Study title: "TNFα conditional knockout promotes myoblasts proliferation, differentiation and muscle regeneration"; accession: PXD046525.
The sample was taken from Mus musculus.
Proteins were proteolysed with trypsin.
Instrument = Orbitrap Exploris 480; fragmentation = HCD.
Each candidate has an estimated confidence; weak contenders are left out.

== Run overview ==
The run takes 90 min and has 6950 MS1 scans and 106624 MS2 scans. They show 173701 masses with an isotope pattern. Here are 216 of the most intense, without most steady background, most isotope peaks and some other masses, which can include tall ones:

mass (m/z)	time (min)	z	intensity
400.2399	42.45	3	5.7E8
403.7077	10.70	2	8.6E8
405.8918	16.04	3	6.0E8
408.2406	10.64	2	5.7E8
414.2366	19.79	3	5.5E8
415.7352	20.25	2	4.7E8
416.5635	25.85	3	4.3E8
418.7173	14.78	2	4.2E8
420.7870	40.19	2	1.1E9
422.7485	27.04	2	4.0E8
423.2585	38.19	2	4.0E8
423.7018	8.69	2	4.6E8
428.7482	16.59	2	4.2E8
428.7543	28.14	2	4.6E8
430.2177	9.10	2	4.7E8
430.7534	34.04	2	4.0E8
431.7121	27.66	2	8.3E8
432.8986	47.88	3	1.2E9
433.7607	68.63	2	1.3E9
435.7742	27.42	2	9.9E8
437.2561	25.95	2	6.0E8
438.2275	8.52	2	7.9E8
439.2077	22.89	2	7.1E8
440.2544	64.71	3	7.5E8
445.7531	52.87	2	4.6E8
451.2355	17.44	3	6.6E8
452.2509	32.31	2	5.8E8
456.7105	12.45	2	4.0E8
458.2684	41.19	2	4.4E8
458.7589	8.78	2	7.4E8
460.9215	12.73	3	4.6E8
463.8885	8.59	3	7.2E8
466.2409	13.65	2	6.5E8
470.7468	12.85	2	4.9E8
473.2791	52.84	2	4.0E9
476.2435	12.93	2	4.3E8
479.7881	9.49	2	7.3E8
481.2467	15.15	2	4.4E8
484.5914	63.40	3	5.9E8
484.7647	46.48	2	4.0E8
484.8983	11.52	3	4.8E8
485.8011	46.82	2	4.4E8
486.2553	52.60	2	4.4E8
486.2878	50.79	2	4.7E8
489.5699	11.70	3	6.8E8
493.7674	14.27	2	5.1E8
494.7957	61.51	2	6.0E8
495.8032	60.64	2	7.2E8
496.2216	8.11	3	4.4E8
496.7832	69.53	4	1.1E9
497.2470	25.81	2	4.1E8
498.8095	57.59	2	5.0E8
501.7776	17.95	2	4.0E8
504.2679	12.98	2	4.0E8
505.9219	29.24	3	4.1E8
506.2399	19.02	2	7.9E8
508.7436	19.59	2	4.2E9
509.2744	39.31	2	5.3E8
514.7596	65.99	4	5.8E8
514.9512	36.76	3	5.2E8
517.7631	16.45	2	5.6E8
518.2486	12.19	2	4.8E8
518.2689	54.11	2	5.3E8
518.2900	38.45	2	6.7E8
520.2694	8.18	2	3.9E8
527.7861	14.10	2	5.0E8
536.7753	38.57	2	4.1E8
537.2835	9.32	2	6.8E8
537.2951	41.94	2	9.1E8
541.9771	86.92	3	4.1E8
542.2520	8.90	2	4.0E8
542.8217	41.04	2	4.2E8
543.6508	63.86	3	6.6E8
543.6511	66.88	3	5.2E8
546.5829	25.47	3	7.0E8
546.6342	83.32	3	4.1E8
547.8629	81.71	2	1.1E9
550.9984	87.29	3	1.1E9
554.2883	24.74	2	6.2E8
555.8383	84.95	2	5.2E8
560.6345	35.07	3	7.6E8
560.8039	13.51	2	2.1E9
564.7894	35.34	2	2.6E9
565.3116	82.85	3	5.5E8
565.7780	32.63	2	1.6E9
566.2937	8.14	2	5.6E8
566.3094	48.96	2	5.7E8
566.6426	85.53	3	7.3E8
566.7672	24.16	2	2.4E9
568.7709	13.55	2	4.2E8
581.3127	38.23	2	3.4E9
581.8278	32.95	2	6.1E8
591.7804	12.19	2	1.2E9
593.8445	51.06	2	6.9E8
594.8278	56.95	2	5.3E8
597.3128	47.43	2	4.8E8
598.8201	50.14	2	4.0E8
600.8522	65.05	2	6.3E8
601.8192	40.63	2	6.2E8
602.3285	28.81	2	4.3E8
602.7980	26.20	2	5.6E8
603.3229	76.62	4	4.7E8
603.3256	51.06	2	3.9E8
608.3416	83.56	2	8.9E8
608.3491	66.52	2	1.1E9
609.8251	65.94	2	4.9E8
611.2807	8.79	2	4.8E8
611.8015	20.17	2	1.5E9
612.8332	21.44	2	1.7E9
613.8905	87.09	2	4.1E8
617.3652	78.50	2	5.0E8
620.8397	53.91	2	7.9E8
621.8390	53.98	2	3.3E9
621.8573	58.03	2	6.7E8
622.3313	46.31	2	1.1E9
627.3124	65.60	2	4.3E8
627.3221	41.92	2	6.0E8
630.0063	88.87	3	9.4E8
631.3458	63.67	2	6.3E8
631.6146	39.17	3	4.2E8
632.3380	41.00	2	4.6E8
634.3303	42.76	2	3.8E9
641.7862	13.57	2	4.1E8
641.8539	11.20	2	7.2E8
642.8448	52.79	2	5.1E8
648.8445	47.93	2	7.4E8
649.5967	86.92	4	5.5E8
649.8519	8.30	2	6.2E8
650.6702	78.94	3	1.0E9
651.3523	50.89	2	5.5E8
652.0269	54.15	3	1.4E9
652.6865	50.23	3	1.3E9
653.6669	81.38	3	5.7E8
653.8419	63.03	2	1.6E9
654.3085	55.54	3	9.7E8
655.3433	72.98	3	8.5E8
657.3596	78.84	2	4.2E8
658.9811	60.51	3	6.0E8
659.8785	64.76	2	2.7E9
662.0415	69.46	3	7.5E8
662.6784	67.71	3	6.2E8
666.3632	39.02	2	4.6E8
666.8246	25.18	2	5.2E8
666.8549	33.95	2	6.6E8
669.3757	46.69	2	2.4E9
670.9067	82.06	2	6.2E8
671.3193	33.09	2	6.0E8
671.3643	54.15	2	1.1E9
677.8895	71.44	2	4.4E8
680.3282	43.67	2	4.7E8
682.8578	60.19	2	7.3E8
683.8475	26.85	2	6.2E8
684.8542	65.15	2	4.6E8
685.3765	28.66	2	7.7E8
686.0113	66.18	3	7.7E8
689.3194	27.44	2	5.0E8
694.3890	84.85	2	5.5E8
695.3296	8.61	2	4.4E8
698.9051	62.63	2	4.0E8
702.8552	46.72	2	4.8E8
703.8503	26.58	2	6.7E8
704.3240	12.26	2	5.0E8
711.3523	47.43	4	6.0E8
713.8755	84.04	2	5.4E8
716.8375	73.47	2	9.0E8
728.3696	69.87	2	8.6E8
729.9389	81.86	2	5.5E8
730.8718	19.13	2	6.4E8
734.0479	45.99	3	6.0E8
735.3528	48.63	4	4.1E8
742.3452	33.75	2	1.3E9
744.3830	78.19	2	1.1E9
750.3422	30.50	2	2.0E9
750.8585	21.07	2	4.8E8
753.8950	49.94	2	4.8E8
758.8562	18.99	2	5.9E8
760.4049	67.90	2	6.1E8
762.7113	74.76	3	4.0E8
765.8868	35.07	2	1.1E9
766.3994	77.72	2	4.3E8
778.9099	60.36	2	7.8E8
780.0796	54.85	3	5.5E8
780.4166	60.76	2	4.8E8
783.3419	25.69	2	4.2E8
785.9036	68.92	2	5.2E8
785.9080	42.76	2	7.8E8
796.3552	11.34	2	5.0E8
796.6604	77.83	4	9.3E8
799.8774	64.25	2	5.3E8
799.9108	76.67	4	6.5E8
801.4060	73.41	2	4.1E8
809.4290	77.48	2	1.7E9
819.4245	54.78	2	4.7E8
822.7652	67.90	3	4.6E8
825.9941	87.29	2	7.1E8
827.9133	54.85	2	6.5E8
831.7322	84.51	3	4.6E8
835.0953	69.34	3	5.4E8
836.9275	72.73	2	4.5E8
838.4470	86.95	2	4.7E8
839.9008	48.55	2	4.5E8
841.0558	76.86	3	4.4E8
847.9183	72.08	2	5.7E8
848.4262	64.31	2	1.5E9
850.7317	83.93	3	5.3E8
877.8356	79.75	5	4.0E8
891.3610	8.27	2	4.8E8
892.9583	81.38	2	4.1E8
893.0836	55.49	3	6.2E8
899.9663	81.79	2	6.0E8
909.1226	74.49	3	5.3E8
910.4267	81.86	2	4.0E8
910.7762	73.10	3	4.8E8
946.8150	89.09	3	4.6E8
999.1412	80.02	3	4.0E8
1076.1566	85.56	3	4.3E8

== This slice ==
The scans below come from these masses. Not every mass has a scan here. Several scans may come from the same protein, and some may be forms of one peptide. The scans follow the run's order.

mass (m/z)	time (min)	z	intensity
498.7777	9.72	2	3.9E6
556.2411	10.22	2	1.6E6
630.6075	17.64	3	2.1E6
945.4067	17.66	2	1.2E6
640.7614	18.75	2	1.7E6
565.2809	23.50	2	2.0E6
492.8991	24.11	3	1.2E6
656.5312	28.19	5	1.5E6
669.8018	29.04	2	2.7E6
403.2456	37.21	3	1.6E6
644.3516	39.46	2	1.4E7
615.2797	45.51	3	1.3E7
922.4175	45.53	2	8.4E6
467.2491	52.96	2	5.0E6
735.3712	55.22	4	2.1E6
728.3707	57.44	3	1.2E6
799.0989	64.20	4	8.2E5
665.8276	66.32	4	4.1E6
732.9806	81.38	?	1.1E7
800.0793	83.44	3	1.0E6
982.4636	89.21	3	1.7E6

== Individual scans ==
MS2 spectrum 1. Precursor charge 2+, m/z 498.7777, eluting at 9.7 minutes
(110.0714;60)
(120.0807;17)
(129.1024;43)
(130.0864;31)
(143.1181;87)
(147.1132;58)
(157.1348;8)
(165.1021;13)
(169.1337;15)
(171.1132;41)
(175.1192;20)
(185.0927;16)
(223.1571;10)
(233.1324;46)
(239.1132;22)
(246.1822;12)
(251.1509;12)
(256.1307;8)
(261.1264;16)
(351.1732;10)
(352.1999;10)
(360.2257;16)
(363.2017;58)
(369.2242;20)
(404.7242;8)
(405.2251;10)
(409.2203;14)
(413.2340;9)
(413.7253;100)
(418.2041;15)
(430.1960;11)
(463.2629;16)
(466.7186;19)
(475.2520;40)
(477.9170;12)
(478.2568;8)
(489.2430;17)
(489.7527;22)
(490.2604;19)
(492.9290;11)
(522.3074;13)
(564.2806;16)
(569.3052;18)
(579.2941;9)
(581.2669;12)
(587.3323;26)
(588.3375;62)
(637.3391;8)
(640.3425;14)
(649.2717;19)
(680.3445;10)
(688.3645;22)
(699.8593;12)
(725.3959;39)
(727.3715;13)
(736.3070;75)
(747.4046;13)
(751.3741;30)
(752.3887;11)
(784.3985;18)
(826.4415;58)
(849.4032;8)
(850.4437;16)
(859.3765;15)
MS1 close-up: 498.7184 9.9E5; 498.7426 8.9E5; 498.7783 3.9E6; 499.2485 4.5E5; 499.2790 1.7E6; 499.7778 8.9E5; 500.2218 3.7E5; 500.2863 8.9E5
Call: AVTHLN(deam)NVK (secure, 98%)
Marked peaks:
147.11	y1
246.18	y2
360.23	y3
475.25	y4
588.34	y5
725.40	y6
363.20	y6^2
826.44	y7
413.73	y7^2
463.26	y8^2
171.11	b2
409.22	b4
522.31	b5
751.37	b7
850.44	b8
129.10	y1-H2O
130.09	y1-NH3
404.72	y7-H2O^2
143.12	a2
490.26	prec-NH3^2
223.16	internal HL-CO
239.11	internal TH
251.15	internal HL
352.20	internal THL
110.07	imm H

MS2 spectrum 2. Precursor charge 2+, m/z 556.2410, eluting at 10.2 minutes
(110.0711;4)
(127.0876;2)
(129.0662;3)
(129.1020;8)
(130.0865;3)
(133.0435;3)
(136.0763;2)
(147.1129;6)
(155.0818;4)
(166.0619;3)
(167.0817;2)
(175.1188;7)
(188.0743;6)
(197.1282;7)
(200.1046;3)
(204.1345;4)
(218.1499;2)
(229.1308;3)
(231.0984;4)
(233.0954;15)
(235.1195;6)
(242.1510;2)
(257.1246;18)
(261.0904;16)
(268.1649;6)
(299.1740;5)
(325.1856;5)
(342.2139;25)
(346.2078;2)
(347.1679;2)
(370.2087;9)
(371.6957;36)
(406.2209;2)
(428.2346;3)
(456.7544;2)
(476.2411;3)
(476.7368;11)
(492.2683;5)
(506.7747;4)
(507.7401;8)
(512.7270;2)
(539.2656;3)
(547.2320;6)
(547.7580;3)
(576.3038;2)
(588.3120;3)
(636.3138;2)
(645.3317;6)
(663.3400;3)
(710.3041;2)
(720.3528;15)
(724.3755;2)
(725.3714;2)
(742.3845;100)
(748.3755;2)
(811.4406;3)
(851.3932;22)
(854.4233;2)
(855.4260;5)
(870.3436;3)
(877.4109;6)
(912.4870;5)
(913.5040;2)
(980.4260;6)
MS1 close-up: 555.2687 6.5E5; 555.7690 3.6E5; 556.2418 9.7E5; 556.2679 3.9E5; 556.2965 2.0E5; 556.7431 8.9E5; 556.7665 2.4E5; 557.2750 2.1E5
Call: MEMGSTEQAK (secure, 99%)
Marked peaks:
147.11	y1
218.15	y2
346.21	y3
576.30	y5
720.35	y7
851.39	y8
261.09	b2
129.10	y1-H2O
130.09	y1-NH3
233.10	a2
547.23	prec-H2O^2

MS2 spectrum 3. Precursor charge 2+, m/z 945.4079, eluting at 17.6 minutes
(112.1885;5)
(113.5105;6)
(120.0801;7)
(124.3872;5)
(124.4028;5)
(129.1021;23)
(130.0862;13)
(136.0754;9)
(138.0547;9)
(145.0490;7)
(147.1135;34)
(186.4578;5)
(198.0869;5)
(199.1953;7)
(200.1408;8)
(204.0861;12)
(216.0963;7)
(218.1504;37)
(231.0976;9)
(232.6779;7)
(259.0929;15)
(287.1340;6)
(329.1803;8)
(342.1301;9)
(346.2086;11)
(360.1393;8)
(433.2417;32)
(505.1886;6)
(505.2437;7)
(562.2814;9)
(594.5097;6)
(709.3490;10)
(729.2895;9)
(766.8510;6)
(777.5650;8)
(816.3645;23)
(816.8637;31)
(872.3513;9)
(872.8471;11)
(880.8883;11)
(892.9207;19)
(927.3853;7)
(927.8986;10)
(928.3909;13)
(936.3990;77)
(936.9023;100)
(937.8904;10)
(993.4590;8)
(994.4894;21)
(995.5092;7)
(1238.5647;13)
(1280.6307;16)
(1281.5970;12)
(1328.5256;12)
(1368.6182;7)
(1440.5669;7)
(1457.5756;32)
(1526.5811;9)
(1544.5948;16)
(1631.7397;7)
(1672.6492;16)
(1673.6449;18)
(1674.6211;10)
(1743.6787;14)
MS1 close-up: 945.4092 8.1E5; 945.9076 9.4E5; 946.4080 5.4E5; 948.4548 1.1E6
Call: EETYEEDREFESQAK (secure, 99%)
Marked peaks:
147.11	y1
218.15	y2
346.21	y3
433.24	y4
562.28	y5
709.35	y6
994.49	y8
1238.56	y10
1631.74	y13
816.36	y13^2
880.89	y14^2
259.09	b2
360.14	b3
1328.53	b10
1457.58	b11
729.29	b11^2
1544.59	b12
1672.65	b13
1743.68	b14
872.35	b14^2
129.10	y1-H2O
130.09	y1-NH3
200.14	y2-H2O
329.18	y3-NH3
342.13	b3-H2O
505.19	b4-H2O
1440.57	b11-NH3
1526.58	b12-H2O
231.10	a2
936.40	prec-H2O^2
936.90	prec-NH3^2
198.09	internal SQ-H2O
216.10	internal SQ
287.13	internal SQA
120.08	imm F
136.08	imm Y
816.86	y13^2 isotope
872.85	b14^2 isotope
1673.64	b13 isotope

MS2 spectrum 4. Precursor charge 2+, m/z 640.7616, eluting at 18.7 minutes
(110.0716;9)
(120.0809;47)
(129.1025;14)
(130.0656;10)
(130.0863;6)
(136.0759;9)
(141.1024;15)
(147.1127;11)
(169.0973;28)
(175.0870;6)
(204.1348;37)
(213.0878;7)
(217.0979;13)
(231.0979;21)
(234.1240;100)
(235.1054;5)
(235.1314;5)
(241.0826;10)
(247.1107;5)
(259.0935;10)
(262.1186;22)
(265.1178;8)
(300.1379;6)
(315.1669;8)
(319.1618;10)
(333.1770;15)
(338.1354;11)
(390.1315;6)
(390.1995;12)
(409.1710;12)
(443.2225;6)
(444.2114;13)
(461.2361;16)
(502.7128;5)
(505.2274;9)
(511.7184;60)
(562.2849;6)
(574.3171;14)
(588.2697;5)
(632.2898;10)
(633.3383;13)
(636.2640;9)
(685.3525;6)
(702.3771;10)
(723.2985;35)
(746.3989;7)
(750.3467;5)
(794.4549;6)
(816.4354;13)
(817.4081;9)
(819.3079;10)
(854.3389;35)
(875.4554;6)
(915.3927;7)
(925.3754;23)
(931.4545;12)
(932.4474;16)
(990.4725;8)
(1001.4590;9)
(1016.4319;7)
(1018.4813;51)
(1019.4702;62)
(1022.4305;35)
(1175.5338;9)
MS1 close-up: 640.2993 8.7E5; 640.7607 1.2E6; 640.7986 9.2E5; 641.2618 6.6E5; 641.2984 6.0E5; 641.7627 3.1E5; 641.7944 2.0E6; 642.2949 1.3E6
Call: EEPAMSMDAN(deam)GK (secure, 99%)
Marked peaks:
147.11	y1
204.13	y2
319.16	y3
390.20	y4
505.23	y5
636.26	y6
723.30	y7
854.34	y8
925.38	y9
1022.43	y10
511.72	y10^2
259.09	b2
129.10	y1-H2O
130.09	y1-NH3
502.71	y10-H2O^2
241.08	b2-H2O
338.14	b3-H2O
409.17	b4-H2O
231.10	a2
300.14	internal PAM

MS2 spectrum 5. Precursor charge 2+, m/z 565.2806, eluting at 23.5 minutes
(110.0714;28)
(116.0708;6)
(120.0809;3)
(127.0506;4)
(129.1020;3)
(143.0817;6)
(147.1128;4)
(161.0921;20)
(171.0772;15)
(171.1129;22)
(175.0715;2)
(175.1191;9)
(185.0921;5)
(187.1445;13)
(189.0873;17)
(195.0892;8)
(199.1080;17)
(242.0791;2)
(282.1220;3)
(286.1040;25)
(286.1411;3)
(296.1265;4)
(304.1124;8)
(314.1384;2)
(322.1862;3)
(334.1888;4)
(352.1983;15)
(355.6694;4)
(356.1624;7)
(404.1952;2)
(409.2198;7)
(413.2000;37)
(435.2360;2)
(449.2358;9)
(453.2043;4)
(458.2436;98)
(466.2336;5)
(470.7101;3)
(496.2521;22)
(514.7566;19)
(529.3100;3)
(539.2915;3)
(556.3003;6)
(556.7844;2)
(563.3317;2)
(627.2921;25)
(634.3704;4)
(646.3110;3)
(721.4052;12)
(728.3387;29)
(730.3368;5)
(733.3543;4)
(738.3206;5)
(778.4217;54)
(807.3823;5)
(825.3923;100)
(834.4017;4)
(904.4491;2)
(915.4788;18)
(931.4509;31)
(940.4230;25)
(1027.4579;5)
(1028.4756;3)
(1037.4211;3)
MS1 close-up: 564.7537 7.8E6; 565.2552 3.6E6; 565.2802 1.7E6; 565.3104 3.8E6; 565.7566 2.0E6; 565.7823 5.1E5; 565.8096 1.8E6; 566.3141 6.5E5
Call: TPPTSPESWK (probable, 90%)
Marked peaks:
147.11	y1
646.31	y5
733.35	y6
834.40	y7
931.45	y8
466.23	y8^2
514.76	y9^2
199.11	b2
129.10	y1-H2O
171.11	a2
Probably mixed in: TSDPTMSSFR [z=2] - y1 175.12, b2 189.09, b3 304.11, y2 322.19, y3 409.22, y4 496.25, y5 627.29, y6 728.34, y7 825.39, y8 940.42, y9 1027.46

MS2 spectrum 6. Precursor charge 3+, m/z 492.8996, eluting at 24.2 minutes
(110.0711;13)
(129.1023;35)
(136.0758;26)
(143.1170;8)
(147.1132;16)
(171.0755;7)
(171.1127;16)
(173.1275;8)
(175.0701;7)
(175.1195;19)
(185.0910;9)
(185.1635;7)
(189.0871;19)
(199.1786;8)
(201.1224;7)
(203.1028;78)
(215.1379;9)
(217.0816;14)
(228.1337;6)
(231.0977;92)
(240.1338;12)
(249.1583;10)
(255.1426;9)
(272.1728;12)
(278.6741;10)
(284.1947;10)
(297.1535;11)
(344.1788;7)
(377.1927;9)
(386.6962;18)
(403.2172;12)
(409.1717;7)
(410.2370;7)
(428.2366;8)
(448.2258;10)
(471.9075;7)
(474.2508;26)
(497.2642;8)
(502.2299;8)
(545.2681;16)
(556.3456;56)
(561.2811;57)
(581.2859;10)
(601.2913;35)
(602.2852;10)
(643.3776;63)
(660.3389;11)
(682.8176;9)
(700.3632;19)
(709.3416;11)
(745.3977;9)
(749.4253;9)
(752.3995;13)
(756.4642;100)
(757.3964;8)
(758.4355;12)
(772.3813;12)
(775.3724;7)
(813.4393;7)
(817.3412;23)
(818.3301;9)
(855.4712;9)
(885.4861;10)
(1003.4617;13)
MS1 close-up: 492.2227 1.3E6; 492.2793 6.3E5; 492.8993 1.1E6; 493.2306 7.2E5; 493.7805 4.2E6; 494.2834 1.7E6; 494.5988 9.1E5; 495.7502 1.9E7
Call: SEEKPMDVSAMPR (secure, 99%)
Marked peaks:
175.12	y1
272.17	y2
403.22	y3
474.25	y4
561.28	y5
660.34	y6
775.37	y7
1003.46	y9
217.08	b2
817.34	b7
409.17	b7^2
502.23	b9^2
255.14	y2-NH3
189.09	a2

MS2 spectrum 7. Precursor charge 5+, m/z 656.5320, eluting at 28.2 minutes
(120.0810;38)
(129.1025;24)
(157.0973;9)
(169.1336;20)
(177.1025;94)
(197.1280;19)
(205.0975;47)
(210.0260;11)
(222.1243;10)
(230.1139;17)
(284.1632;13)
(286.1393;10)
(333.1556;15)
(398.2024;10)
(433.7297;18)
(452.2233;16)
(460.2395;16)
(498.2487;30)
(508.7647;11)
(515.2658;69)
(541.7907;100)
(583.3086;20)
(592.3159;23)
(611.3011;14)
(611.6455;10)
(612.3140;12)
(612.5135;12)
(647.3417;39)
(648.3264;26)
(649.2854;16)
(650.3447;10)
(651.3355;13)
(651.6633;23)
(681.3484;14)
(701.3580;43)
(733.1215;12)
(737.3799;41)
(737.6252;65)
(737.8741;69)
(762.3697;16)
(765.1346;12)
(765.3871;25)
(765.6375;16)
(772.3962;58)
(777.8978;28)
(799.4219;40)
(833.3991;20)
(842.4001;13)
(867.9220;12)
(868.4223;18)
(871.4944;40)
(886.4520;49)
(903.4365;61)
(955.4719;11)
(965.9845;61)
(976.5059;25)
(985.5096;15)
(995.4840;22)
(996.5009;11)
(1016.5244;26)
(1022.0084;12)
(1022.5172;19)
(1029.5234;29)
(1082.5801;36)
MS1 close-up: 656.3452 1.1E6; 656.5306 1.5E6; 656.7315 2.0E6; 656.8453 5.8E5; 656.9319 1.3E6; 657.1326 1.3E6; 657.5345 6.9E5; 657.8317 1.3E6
Call: GFQPSRPTAQQEPDGKPASSPVIMASQTTHK (probable, 90%)
Marked peaks:
701.36	y6
772.40	y7
903.44	y8
452.22	y8^2
1016.52	y9
508.76	y9^2
650.34	y12^2
777.90	y15^2
976.51	y19^2
651.34	y19^3
205.10	b2
333.16	b3
129.10	y1-H2O
177.10	a2
284.16	internal SPV
398.20	internal PTAQ
120.08	imm F

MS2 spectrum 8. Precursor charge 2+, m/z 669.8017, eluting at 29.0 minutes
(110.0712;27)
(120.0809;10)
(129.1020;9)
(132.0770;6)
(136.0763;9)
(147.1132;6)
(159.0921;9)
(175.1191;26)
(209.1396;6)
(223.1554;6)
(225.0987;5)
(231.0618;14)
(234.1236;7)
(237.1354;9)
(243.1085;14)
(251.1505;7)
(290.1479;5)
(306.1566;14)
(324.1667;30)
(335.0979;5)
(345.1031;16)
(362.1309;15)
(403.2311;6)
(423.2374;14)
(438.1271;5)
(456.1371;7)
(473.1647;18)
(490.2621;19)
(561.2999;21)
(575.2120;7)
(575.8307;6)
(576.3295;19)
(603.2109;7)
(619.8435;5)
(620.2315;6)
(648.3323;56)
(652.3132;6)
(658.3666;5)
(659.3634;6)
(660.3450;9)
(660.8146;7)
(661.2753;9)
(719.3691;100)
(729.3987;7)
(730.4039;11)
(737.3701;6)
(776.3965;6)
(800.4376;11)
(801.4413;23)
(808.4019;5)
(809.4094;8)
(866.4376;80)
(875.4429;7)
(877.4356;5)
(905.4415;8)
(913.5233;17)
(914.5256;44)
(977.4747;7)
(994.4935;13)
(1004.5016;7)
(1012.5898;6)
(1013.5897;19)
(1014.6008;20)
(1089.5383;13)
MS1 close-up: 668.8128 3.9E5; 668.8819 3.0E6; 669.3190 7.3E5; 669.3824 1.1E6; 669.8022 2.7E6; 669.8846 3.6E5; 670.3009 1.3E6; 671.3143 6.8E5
Call: DN(deam)NQFASASLDR (secure, 98%)
Marked peaks:
175.12	y1
290.15	y2
403.23	y3
490.26	y4
561.30	y5
648.33	y6
719.37	y7
866.44	y8
994.49	y9
231.06	b2
345.10	b3
473.16	b4
620.23	b5
977.47	y9-NH3
456.14	b4-NH3
603.21	b5-NH3
243.11	internal NQ
120.08	imm F

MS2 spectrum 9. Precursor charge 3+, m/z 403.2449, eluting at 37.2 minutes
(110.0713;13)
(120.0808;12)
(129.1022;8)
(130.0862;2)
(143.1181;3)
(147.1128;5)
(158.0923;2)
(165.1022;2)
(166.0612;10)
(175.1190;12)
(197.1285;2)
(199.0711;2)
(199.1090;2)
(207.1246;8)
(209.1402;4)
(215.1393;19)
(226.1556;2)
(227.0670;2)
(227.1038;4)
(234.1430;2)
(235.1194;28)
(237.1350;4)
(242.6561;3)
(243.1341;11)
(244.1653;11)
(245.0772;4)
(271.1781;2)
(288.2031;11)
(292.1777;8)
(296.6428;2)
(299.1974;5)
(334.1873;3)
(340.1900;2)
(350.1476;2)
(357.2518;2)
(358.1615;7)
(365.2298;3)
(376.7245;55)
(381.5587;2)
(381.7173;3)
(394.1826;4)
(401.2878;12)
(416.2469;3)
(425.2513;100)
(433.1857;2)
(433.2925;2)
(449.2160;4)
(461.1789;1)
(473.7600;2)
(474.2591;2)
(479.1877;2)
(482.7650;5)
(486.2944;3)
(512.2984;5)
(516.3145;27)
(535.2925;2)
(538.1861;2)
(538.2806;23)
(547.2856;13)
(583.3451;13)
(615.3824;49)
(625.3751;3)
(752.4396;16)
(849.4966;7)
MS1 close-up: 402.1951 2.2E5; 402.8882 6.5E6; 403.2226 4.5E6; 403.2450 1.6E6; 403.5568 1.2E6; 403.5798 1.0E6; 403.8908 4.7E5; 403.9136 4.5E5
Call: KHVFLPELPK (probable, 90%)
Marked peaks:
147.11	y1
244.17	y2
357.25	y3
486.29	y4
583.35	y5
292.18	y5^2
365.23	b3
512.30	b4
625.38	b5
129.10	y1-H2O
130.09	y1-NH3
226.16	y2-H2O
110.07	imm H
120.08	imm F
Probably mixed in: LEDPHVDIIR [z=3] - y1 175.12, b2 243.13, y2 288.20, b3 358.16, y3 401.29, y4 516.31, y5 615.38, y6 752.44, y7 849.50

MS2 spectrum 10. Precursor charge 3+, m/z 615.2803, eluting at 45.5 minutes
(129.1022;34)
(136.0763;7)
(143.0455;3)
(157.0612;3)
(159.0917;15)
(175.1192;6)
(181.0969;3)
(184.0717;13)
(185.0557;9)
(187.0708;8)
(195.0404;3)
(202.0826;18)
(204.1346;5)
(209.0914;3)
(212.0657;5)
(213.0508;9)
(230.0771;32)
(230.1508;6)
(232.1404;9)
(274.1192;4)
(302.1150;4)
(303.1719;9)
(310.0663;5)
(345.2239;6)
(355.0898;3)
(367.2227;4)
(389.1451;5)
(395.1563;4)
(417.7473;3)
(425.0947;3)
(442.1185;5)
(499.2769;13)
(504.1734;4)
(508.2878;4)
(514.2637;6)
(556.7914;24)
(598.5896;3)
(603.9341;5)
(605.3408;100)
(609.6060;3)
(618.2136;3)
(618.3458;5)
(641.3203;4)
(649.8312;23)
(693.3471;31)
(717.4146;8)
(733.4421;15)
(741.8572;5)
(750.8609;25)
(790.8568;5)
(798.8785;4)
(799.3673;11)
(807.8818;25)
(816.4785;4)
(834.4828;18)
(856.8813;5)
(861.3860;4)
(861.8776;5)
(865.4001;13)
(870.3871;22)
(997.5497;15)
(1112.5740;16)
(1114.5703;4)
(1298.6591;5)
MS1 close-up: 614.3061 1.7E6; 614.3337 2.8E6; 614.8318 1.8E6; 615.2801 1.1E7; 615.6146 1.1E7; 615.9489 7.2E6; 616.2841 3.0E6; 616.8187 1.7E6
Call: NDNDSWDYTKPYLGR (secure, 99%)
Marked peaks:
175.12	y1
232.14	y2
345.22	y3
508.29	y4
605.34	y5
303.17	y5^2
733.44	y6
367.22	y6^2
834.48	y7
417.75	y7^2
997.55	y8
499.28	y8^2
1112.57	y9
556.79	y9^2
1298.66	y10
649.83	y10^2
693.35	y11^2
750.86	y12^2
807.88	y13^2
865.40	y14^2
230.08	b2
816.48	y7-H2O
641.32	y10-NH3^2
741.86	y12-H2O^2
798.88	y13-H2O^2
799.37	y13-NH3^2
856.88	y14-NH3^2
212.07	b2-H2O
213.05	b2-NH3
442.12	b4-NH3
202.08	a2
609.61	prec-NH3^3
230.15	internal TK
274.12	internal SW
302.12	internal WD
389.15	internal DSW
504.17	internal DSWD
136.08	imm Y
159.09	imm W

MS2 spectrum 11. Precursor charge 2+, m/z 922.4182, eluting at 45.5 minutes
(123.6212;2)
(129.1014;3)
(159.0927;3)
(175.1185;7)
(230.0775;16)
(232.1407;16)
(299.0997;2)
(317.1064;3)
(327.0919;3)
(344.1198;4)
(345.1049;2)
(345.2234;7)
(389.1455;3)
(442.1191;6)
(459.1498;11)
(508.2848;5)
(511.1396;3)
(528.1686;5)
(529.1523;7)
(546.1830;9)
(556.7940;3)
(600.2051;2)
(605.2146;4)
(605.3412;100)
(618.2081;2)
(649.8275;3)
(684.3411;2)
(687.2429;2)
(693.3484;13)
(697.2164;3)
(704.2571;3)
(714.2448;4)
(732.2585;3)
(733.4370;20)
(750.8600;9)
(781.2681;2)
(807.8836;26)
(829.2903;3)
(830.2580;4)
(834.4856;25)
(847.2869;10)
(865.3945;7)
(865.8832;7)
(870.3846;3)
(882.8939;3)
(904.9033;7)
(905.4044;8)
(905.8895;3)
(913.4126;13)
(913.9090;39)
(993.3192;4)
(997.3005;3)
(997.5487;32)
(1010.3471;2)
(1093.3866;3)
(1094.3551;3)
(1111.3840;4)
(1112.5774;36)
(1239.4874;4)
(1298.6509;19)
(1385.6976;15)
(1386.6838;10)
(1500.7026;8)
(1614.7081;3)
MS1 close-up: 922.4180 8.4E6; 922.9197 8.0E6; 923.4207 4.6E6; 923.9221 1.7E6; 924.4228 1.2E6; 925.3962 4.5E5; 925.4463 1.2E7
Same neutral mass as scan 10, in a different charge state and at about the same time. Shared peaks include scan 10's y9, y9^2, y10, y10^2, y11^2, y12^2, y13^2 and y14^2.
Call: NDNDSWDYTKPYLGR (secure, 99%)
Marked peaks:
175.12	y1
232.14	y2
345.22	y3
508.28	y4
605.34	y5
733.44	y6
834.49	y7
997.55	y8
1112.58	y9
556.79	y9^2
1298.65	y10
649.83	y10^2
1385.70	y11
693.35	y11^2
1500.70	y12
750.86	y12^2
807.88	y13^2
865.39	y14^2
230.08	b2
344.12	b3
459.15	b4
546.18	b5
732.26	b6
847.29	b7
1010.35	b8
1111.38	b9
1239.49	b10
684.34	y11-H2O^2
327.09	b3-NH3
442.12	b4-NH3
528.17	b5-H2O
529.15	b5-NH3
714.24	b6-H2O
830.26	b7-NH3
993.32	b8-NH3
1093.39	b9-H2O
1094.36	b9-NH3
913.41	prec-H2O^2
913.91	prec-NH3^2
345.10	internal DND
389.15	internal DSW
159.09	imm W

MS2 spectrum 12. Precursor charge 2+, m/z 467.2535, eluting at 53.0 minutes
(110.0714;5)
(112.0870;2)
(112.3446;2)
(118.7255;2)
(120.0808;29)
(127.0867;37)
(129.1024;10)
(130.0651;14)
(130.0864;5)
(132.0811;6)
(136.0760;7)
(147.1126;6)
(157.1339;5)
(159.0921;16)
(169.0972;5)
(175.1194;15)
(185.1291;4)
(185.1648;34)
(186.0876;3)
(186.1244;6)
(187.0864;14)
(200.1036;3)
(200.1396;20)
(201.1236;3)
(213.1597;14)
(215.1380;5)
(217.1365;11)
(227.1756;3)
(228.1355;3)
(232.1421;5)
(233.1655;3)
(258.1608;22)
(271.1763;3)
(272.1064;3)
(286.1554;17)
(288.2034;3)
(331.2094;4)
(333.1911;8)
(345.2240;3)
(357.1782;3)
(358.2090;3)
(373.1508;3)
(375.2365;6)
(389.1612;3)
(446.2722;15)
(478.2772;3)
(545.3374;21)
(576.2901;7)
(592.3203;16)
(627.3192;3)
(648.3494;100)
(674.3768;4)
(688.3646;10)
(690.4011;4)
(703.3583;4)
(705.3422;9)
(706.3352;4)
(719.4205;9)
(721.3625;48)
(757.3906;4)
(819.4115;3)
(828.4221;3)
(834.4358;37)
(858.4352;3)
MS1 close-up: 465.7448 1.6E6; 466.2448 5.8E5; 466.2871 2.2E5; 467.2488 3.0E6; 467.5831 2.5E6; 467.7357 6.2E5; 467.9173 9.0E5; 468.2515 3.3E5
Call: VWCVASLR (secure, 99%)
Marked peaks:
175.12	y1
288.20	y2
375.24	y3
446.27	y4
545.34	y5
648.35	y6
834.44	y7
286.16	b2
389.16	b3
271.18	y2-NH3
358.21	y3-NH3
258.16	a2
112.09	imm R-NH3
159.09	imm W

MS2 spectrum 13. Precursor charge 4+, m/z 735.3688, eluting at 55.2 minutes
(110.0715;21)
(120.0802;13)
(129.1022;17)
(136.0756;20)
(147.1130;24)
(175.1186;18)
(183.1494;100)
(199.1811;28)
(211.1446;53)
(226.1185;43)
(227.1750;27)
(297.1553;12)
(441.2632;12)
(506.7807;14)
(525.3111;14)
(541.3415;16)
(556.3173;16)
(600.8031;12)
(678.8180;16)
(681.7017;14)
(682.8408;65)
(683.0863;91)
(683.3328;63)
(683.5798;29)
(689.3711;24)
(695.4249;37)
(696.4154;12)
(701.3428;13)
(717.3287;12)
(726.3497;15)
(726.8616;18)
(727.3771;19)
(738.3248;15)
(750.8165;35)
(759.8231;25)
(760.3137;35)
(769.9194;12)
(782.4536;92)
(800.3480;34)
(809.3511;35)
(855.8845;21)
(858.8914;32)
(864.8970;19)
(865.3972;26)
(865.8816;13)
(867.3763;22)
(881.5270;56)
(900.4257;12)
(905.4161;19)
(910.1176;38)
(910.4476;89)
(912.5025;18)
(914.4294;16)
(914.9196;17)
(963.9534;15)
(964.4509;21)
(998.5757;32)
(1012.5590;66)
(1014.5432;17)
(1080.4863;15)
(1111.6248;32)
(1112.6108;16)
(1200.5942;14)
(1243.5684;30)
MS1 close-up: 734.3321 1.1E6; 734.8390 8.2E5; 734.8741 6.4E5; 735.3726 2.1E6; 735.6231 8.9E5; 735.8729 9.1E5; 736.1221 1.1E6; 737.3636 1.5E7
Call: PLPQASSSYMHGGSPSGSVVMVSGLHQLK (probable, 90%)
Marked peaks:
147.11	y1
525.31	y4
695.42	y6
782.45	y7
881.53	y8
441.26	y8^2
1012.56	y9
506.78	y9^2
1111.62	y10
556.32	y10^2
769.92	y15^2
910.12	y27^3
211.14	b2
864.90	b18^2
914.43	b19^2
963.95	b20^2
129.10	y1-H2O
855.88	b18-H2O^2
905.42	b19-H2O^2
183.15	a2
297.16	internal PQA
110.07	imm H
136.08	imm Y
865.40	b18^2 isotope
910.45	y27^3 isotope
964.45	b20^2 isotope

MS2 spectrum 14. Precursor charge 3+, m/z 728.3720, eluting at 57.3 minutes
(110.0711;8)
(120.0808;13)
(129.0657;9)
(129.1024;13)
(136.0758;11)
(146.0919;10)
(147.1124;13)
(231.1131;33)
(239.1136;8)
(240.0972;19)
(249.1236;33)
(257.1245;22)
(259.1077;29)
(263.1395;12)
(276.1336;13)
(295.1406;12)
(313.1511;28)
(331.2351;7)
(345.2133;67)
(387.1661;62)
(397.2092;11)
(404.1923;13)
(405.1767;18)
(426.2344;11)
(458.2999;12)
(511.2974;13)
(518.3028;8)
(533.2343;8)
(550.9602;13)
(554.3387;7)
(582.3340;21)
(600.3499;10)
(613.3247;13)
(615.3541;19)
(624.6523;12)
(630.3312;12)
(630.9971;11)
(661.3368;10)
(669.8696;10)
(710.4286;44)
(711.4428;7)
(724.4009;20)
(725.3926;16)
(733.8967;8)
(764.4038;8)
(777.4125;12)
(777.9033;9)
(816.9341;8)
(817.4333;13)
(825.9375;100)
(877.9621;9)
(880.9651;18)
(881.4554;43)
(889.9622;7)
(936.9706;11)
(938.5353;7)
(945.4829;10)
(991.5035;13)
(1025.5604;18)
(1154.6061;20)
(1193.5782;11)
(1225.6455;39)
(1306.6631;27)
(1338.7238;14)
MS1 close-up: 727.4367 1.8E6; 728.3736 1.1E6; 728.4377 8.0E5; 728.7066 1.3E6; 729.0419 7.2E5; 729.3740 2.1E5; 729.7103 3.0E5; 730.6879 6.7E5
Call: EFQQPSQIAESTIHEIPTK (secure, 99%)
Marked peaks:
147.11	y1
345.21	y3
458.30	y4
724.40	y6
938.54	y8
1025.56	y9
1154.61	y10
1225.65	y11
613.32	y11^2
1338.72	y12
669.87	y12^2
733.90	y13^2
777.41	y14^2
825.94	y15^2
889.96	y16^2
405.18	b3
533.23	b4
129.10	y1-H2O
725.39	y13-NH3^2
816.93	y15-H2O^2
817.43	y15-NH3^2
880.97	y16-H2O^2
881.46	y16-NH3^2
945.48	y17-NH3^2
259.11	b2-H2O
387.17	b3-H2O
249.12	a2
257.12	internal QQ
276.13	internal FQ
295.14	internal QPS-H2O
313.15	internal QPS
404.19	internal FQQ
426.23	internal PSQI
110.07	imm H
120.08	imm F

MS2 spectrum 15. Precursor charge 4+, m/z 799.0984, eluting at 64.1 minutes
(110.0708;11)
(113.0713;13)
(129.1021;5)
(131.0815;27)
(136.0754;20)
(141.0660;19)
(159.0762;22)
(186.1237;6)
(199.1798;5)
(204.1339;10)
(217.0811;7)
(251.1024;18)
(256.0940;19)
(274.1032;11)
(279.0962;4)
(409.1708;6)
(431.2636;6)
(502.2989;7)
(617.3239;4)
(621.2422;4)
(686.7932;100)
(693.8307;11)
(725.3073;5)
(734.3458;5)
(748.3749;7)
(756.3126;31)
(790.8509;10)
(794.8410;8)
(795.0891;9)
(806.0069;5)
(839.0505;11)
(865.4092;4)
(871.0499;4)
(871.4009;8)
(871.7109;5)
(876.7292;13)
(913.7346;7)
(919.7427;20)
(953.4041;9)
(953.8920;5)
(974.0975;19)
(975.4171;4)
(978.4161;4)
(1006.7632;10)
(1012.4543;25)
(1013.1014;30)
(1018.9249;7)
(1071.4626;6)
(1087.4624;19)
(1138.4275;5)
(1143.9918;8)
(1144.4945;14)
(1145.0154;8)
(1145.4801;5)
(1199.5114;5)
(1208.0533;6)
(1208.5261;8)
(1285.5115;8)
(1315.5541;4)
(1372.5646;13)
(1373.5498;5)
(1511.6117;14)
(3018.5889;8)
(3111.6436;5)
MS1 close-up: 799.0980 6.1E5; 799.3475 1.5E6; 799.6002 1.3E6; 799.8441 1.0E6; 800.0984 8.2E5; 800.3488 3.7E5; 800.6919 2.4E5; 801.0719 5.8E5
Call: GTDYENVQLHMGSIHPEFC(cam)DDMDAGGLGK (secure, 99%)
Marked peaks:
204.13	y2
431.26	y5
502.30	y6
617.32	y7
748.37	y8
978.42	y10
1285.51	y12
1511.61	y14
756.31	y14^2
953.40	y18^2
1018.92	y19^2
1087.46	y20^2
725.31	y20^3
1143.99	y21^2
1208.05	y22^2
876.73	y24^3
919.74	y25^3
974.10	y26^3
1012.45	y27^3
159.08	b2
274.10	b3
129.10	y1-H2O
186.12	y2-H2O
1199.51	y22-NH3^2
141.07	b2-H2O
256.09	b3-H2O
1373.55	b24-NH3^2
131.08	a2
794.84	prec-NH3^4
217.08	internal TD
251.10	internal DY-CO
279.10	internal DY
110.07	imm H
136.08	imm Y
795.09	prec-NH3^4 isotope
1144.49	y21^2 isotope

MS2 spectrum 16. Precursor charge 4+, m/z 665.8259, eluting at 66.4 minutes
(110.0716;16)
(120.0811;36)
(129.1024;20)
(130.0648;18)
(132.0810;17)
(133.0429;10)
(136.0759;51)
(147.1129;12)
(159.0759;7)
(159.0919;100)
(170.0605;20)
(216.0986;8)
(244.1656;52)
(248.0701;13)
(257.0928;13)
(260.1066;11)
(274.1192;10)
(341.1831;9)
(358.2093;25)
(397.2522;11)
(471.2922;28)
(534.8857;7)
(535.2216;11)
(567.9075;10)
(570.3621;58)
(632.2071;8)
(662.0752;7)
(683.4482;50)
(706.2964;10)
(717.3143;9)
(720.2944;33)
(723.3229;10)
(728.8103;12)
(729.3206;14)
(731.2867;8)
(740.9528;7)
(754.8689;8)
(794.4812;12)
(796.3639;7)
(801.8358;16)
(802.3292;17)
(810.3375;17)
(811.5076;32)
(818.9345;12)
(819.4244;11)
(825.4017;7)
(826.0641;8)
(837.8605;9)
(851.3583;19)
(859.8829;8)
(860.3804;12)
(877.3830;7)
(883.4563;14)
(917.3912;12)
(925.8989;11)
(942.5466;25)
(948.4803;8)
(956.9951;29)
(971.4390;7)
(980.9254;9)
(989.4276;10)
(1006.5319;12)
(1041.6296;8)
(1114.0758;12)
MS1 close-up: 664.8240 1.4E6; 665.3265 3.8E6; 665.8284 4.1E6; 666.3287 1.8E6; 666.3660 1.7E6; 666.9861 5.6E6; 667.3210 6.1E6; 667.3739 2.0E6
Call: WSC(cam)SQVFEGHTHYVMQIVINPK (secure, 99%)
Marked peaks:
147.11	y1
244.17	y2
358.21	y3
471.29	y4
570.36	y5
683.45	y6
811.51	y7
942.55	y8
1041.63	y9
818.93	y14^2
883.46	y15^2
957.00	y16^2
1006.53	y17^2
1114.08	y19^2
825.40	y21^3
274.12	b2
728.81	b12^2
810.34	b13^2
859.88	b14^2
989.43	b16^2
129.10	y1-H2O
341.18	y3-NH3
794.48	y7-NH3
948.48	y16-NH3^2
632.21	b5-NH3
731.29	b6-NH3
720.29	b12-NH3^2
801.84	b13-NH3^2
851.36	b14-NH3^2
980.93	b16-NH3^2
216.10	internal SQ
248.07	internal SC(cam)
260.11	internal MQ
110.07	imm H
120.08	imm F
133.04	imm C(cam)
136.08	imm Y
159.09	imm W
860.38	b14^2 isotope

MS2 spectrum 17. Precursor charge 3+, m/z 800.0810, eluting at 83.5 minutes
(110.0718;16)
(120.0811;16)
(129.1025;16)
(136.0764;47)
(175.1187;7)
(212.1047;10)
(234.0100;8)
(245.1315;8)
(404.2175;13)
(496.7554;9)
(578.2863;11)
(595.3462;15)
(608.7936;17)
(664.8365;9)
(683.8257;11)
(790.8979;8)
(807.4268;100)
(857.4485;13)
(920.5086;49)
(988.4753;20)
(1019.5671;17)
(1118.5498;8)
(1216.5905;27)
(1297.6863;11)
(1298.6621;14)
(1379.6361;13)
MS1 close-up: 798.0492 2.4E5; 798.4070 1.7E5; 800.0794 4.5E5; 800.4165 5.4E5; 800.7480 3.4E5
Call: LKGEDNTVMIDYVLPDFSTIK (probable, 90%)
Marked peaks:
595.35	y5
807.43	y7
404.22	y7^2
920.51	y8
1019.57	y9
1297.69	y11
857.45	b8
988.48	b9
1216.59	b11
608.79	b11^2
1379.64	b12
129.10	y1-H2O
245.13	internal MI
120.08	imm F
136.08	imm Y

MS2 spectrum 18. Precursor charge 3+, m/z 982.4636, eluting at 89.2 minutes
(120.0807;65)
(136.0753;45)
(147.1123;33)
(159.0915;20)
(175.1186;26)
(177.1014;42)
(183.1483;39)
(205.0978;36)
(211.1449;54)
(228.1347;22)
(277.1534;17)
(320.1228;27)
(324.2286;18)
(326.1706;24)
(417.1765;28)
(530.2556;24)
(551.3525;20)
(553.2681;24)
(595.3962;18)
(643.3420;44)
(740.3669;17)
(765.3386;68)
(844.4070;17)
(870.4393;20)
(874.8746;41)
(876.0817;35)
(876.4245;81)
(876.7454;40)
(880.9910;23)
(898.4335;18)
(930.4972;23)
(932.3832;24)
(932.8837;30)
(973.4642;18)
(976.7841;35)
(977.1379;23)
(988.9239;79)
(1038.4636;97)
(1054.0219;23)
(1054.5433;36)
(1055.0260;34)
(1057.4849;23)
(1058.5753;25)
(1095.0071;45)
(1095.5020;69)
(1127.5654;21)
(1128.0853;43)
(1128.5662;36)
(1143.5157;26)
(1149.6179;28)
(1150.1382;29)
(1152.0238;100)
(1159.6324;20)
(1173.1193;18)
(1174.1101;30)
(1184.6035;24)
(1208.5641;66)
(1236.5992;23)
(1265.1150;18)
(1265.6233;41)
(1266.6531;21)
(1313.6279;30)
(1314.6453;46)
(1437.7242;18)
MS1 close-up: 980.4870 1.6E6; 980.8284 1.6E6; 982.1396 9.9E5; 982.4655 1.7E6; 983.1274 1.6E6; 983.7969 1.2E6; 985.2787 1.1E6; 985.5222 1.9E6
Call: GFDPLLNLVLDGTMEYMRDPDDQYK (secure, 99%)
Marked peaks:
147.11	y1
553.27	y4
765.34	y6
874.87	y14^2
932.38	y15^2
988.92	y16^2
1038.46	y17^2
1095.01	y18^2
1152.02	y19^2
1208.56	y20^2
1265.12	y21^2
1313.63	y22^2
205.10	b2
320.12	b3
417.18	b4
530.26	b5
643.34	b6
1143.52	y19-NH3^2
740.37	b7-NH3
177.10	a2
976.78	prec-NH3^3
183.15	internal PL-CO
211.14	internal PL
228.13	internal LN
324.23	internal PLL
326.17	internal DPL
551.35	internal PLLNL
120.08	imm F
136.08	imm Y
932.88	y15^2 isotope
1095.50	y18^2 isotope
1265.62	y21^2 isotope

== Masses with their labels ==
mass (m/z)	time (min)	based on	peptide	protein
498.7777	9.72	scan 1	AVTHLN(deam)NVK	Hnrnpll
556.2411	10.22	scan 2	MEMGSTEQAK	Champ1
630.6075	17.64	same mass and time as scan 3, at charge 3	EETYEEDREFESQAK	Hnrnpll
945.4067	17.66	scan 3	EETYEEDREFESQAK	Hnrnpll
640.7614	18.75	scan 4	EEPAMSMDAN(deam)GK	Copb2
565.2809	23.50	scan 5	TPPTSPESWK	Champ1
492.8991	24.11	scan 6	SEEKPMDVSAMPR	Cep170
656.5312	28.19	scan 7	GFQPSRPTAQQEPDGKPASSPVIMASQTTHK	Copb2
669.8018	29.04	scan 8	DN(deam)NQFASASLDR	Copb2
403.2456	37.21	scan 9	KHVFLPELPK	Champ1
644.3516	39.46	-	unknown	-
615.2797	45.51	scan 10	NDNDSWDYTKPYLGR	Hnrnpll
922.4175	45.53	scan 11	NDNDSWDYTKPYLGR	Hnrnpll
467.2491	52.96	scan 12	VWCVASLR	Copb2
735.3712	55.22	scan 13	PLPQASSSYMHGGSPSGSVVMVSGLHQLK	Hnrnpll
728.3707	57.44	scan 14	EFQQPSQIAESTIHEIPTK	Cep170
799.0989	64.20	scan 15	GTDYENVQLHMGSIHPEFC(cam)DDMDAGGLGK	Champ1
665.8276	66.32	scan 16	WSC(cam)SQVFEGHTHYVMQIVINPK	Copb2
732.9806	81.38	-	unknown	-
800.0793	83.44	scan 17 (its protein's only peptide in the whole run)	LKGEDNTVMIDYVLPDFSTIK	Actr6 (rests on one peptide)
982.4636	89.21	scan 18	GFDPLLNLVLDGTMEYMRDPDDQYK	Lsm7

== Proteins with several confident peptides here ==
- Scans 1, 3, 10, 11 and 13: 4 peptides of Heterogeneous nuclear ribonucleoprotein L-like (Hnrnpll, Q921F4). These scans cover residues 11-25, 301-315, 367-395 and 437-445 of its 591 residues.
- Scans 2, 5, 9 and 15: 4 peptides of Chromosome alignment-maintaining phosphoprotein 1 (Champ1, Q8K327). These scans cover residues 23-51, 371-380, 546-555 and 661-670 of its 802 residues.
- Scans 4, 7, 8, 12 and 16: 5 peptides of Coatomer subunit beta' (Copb2, O55029). These scans cover residues 132-165, 274-281, 302-313 and 841-871 of its 905 residues.
- Scans 6 and 14: 2 peptides of Centrosomal protein of 170 kDa (Cep170, Q6A065). These scans cover residues 159-171 and 246-264 of its 1588 residues.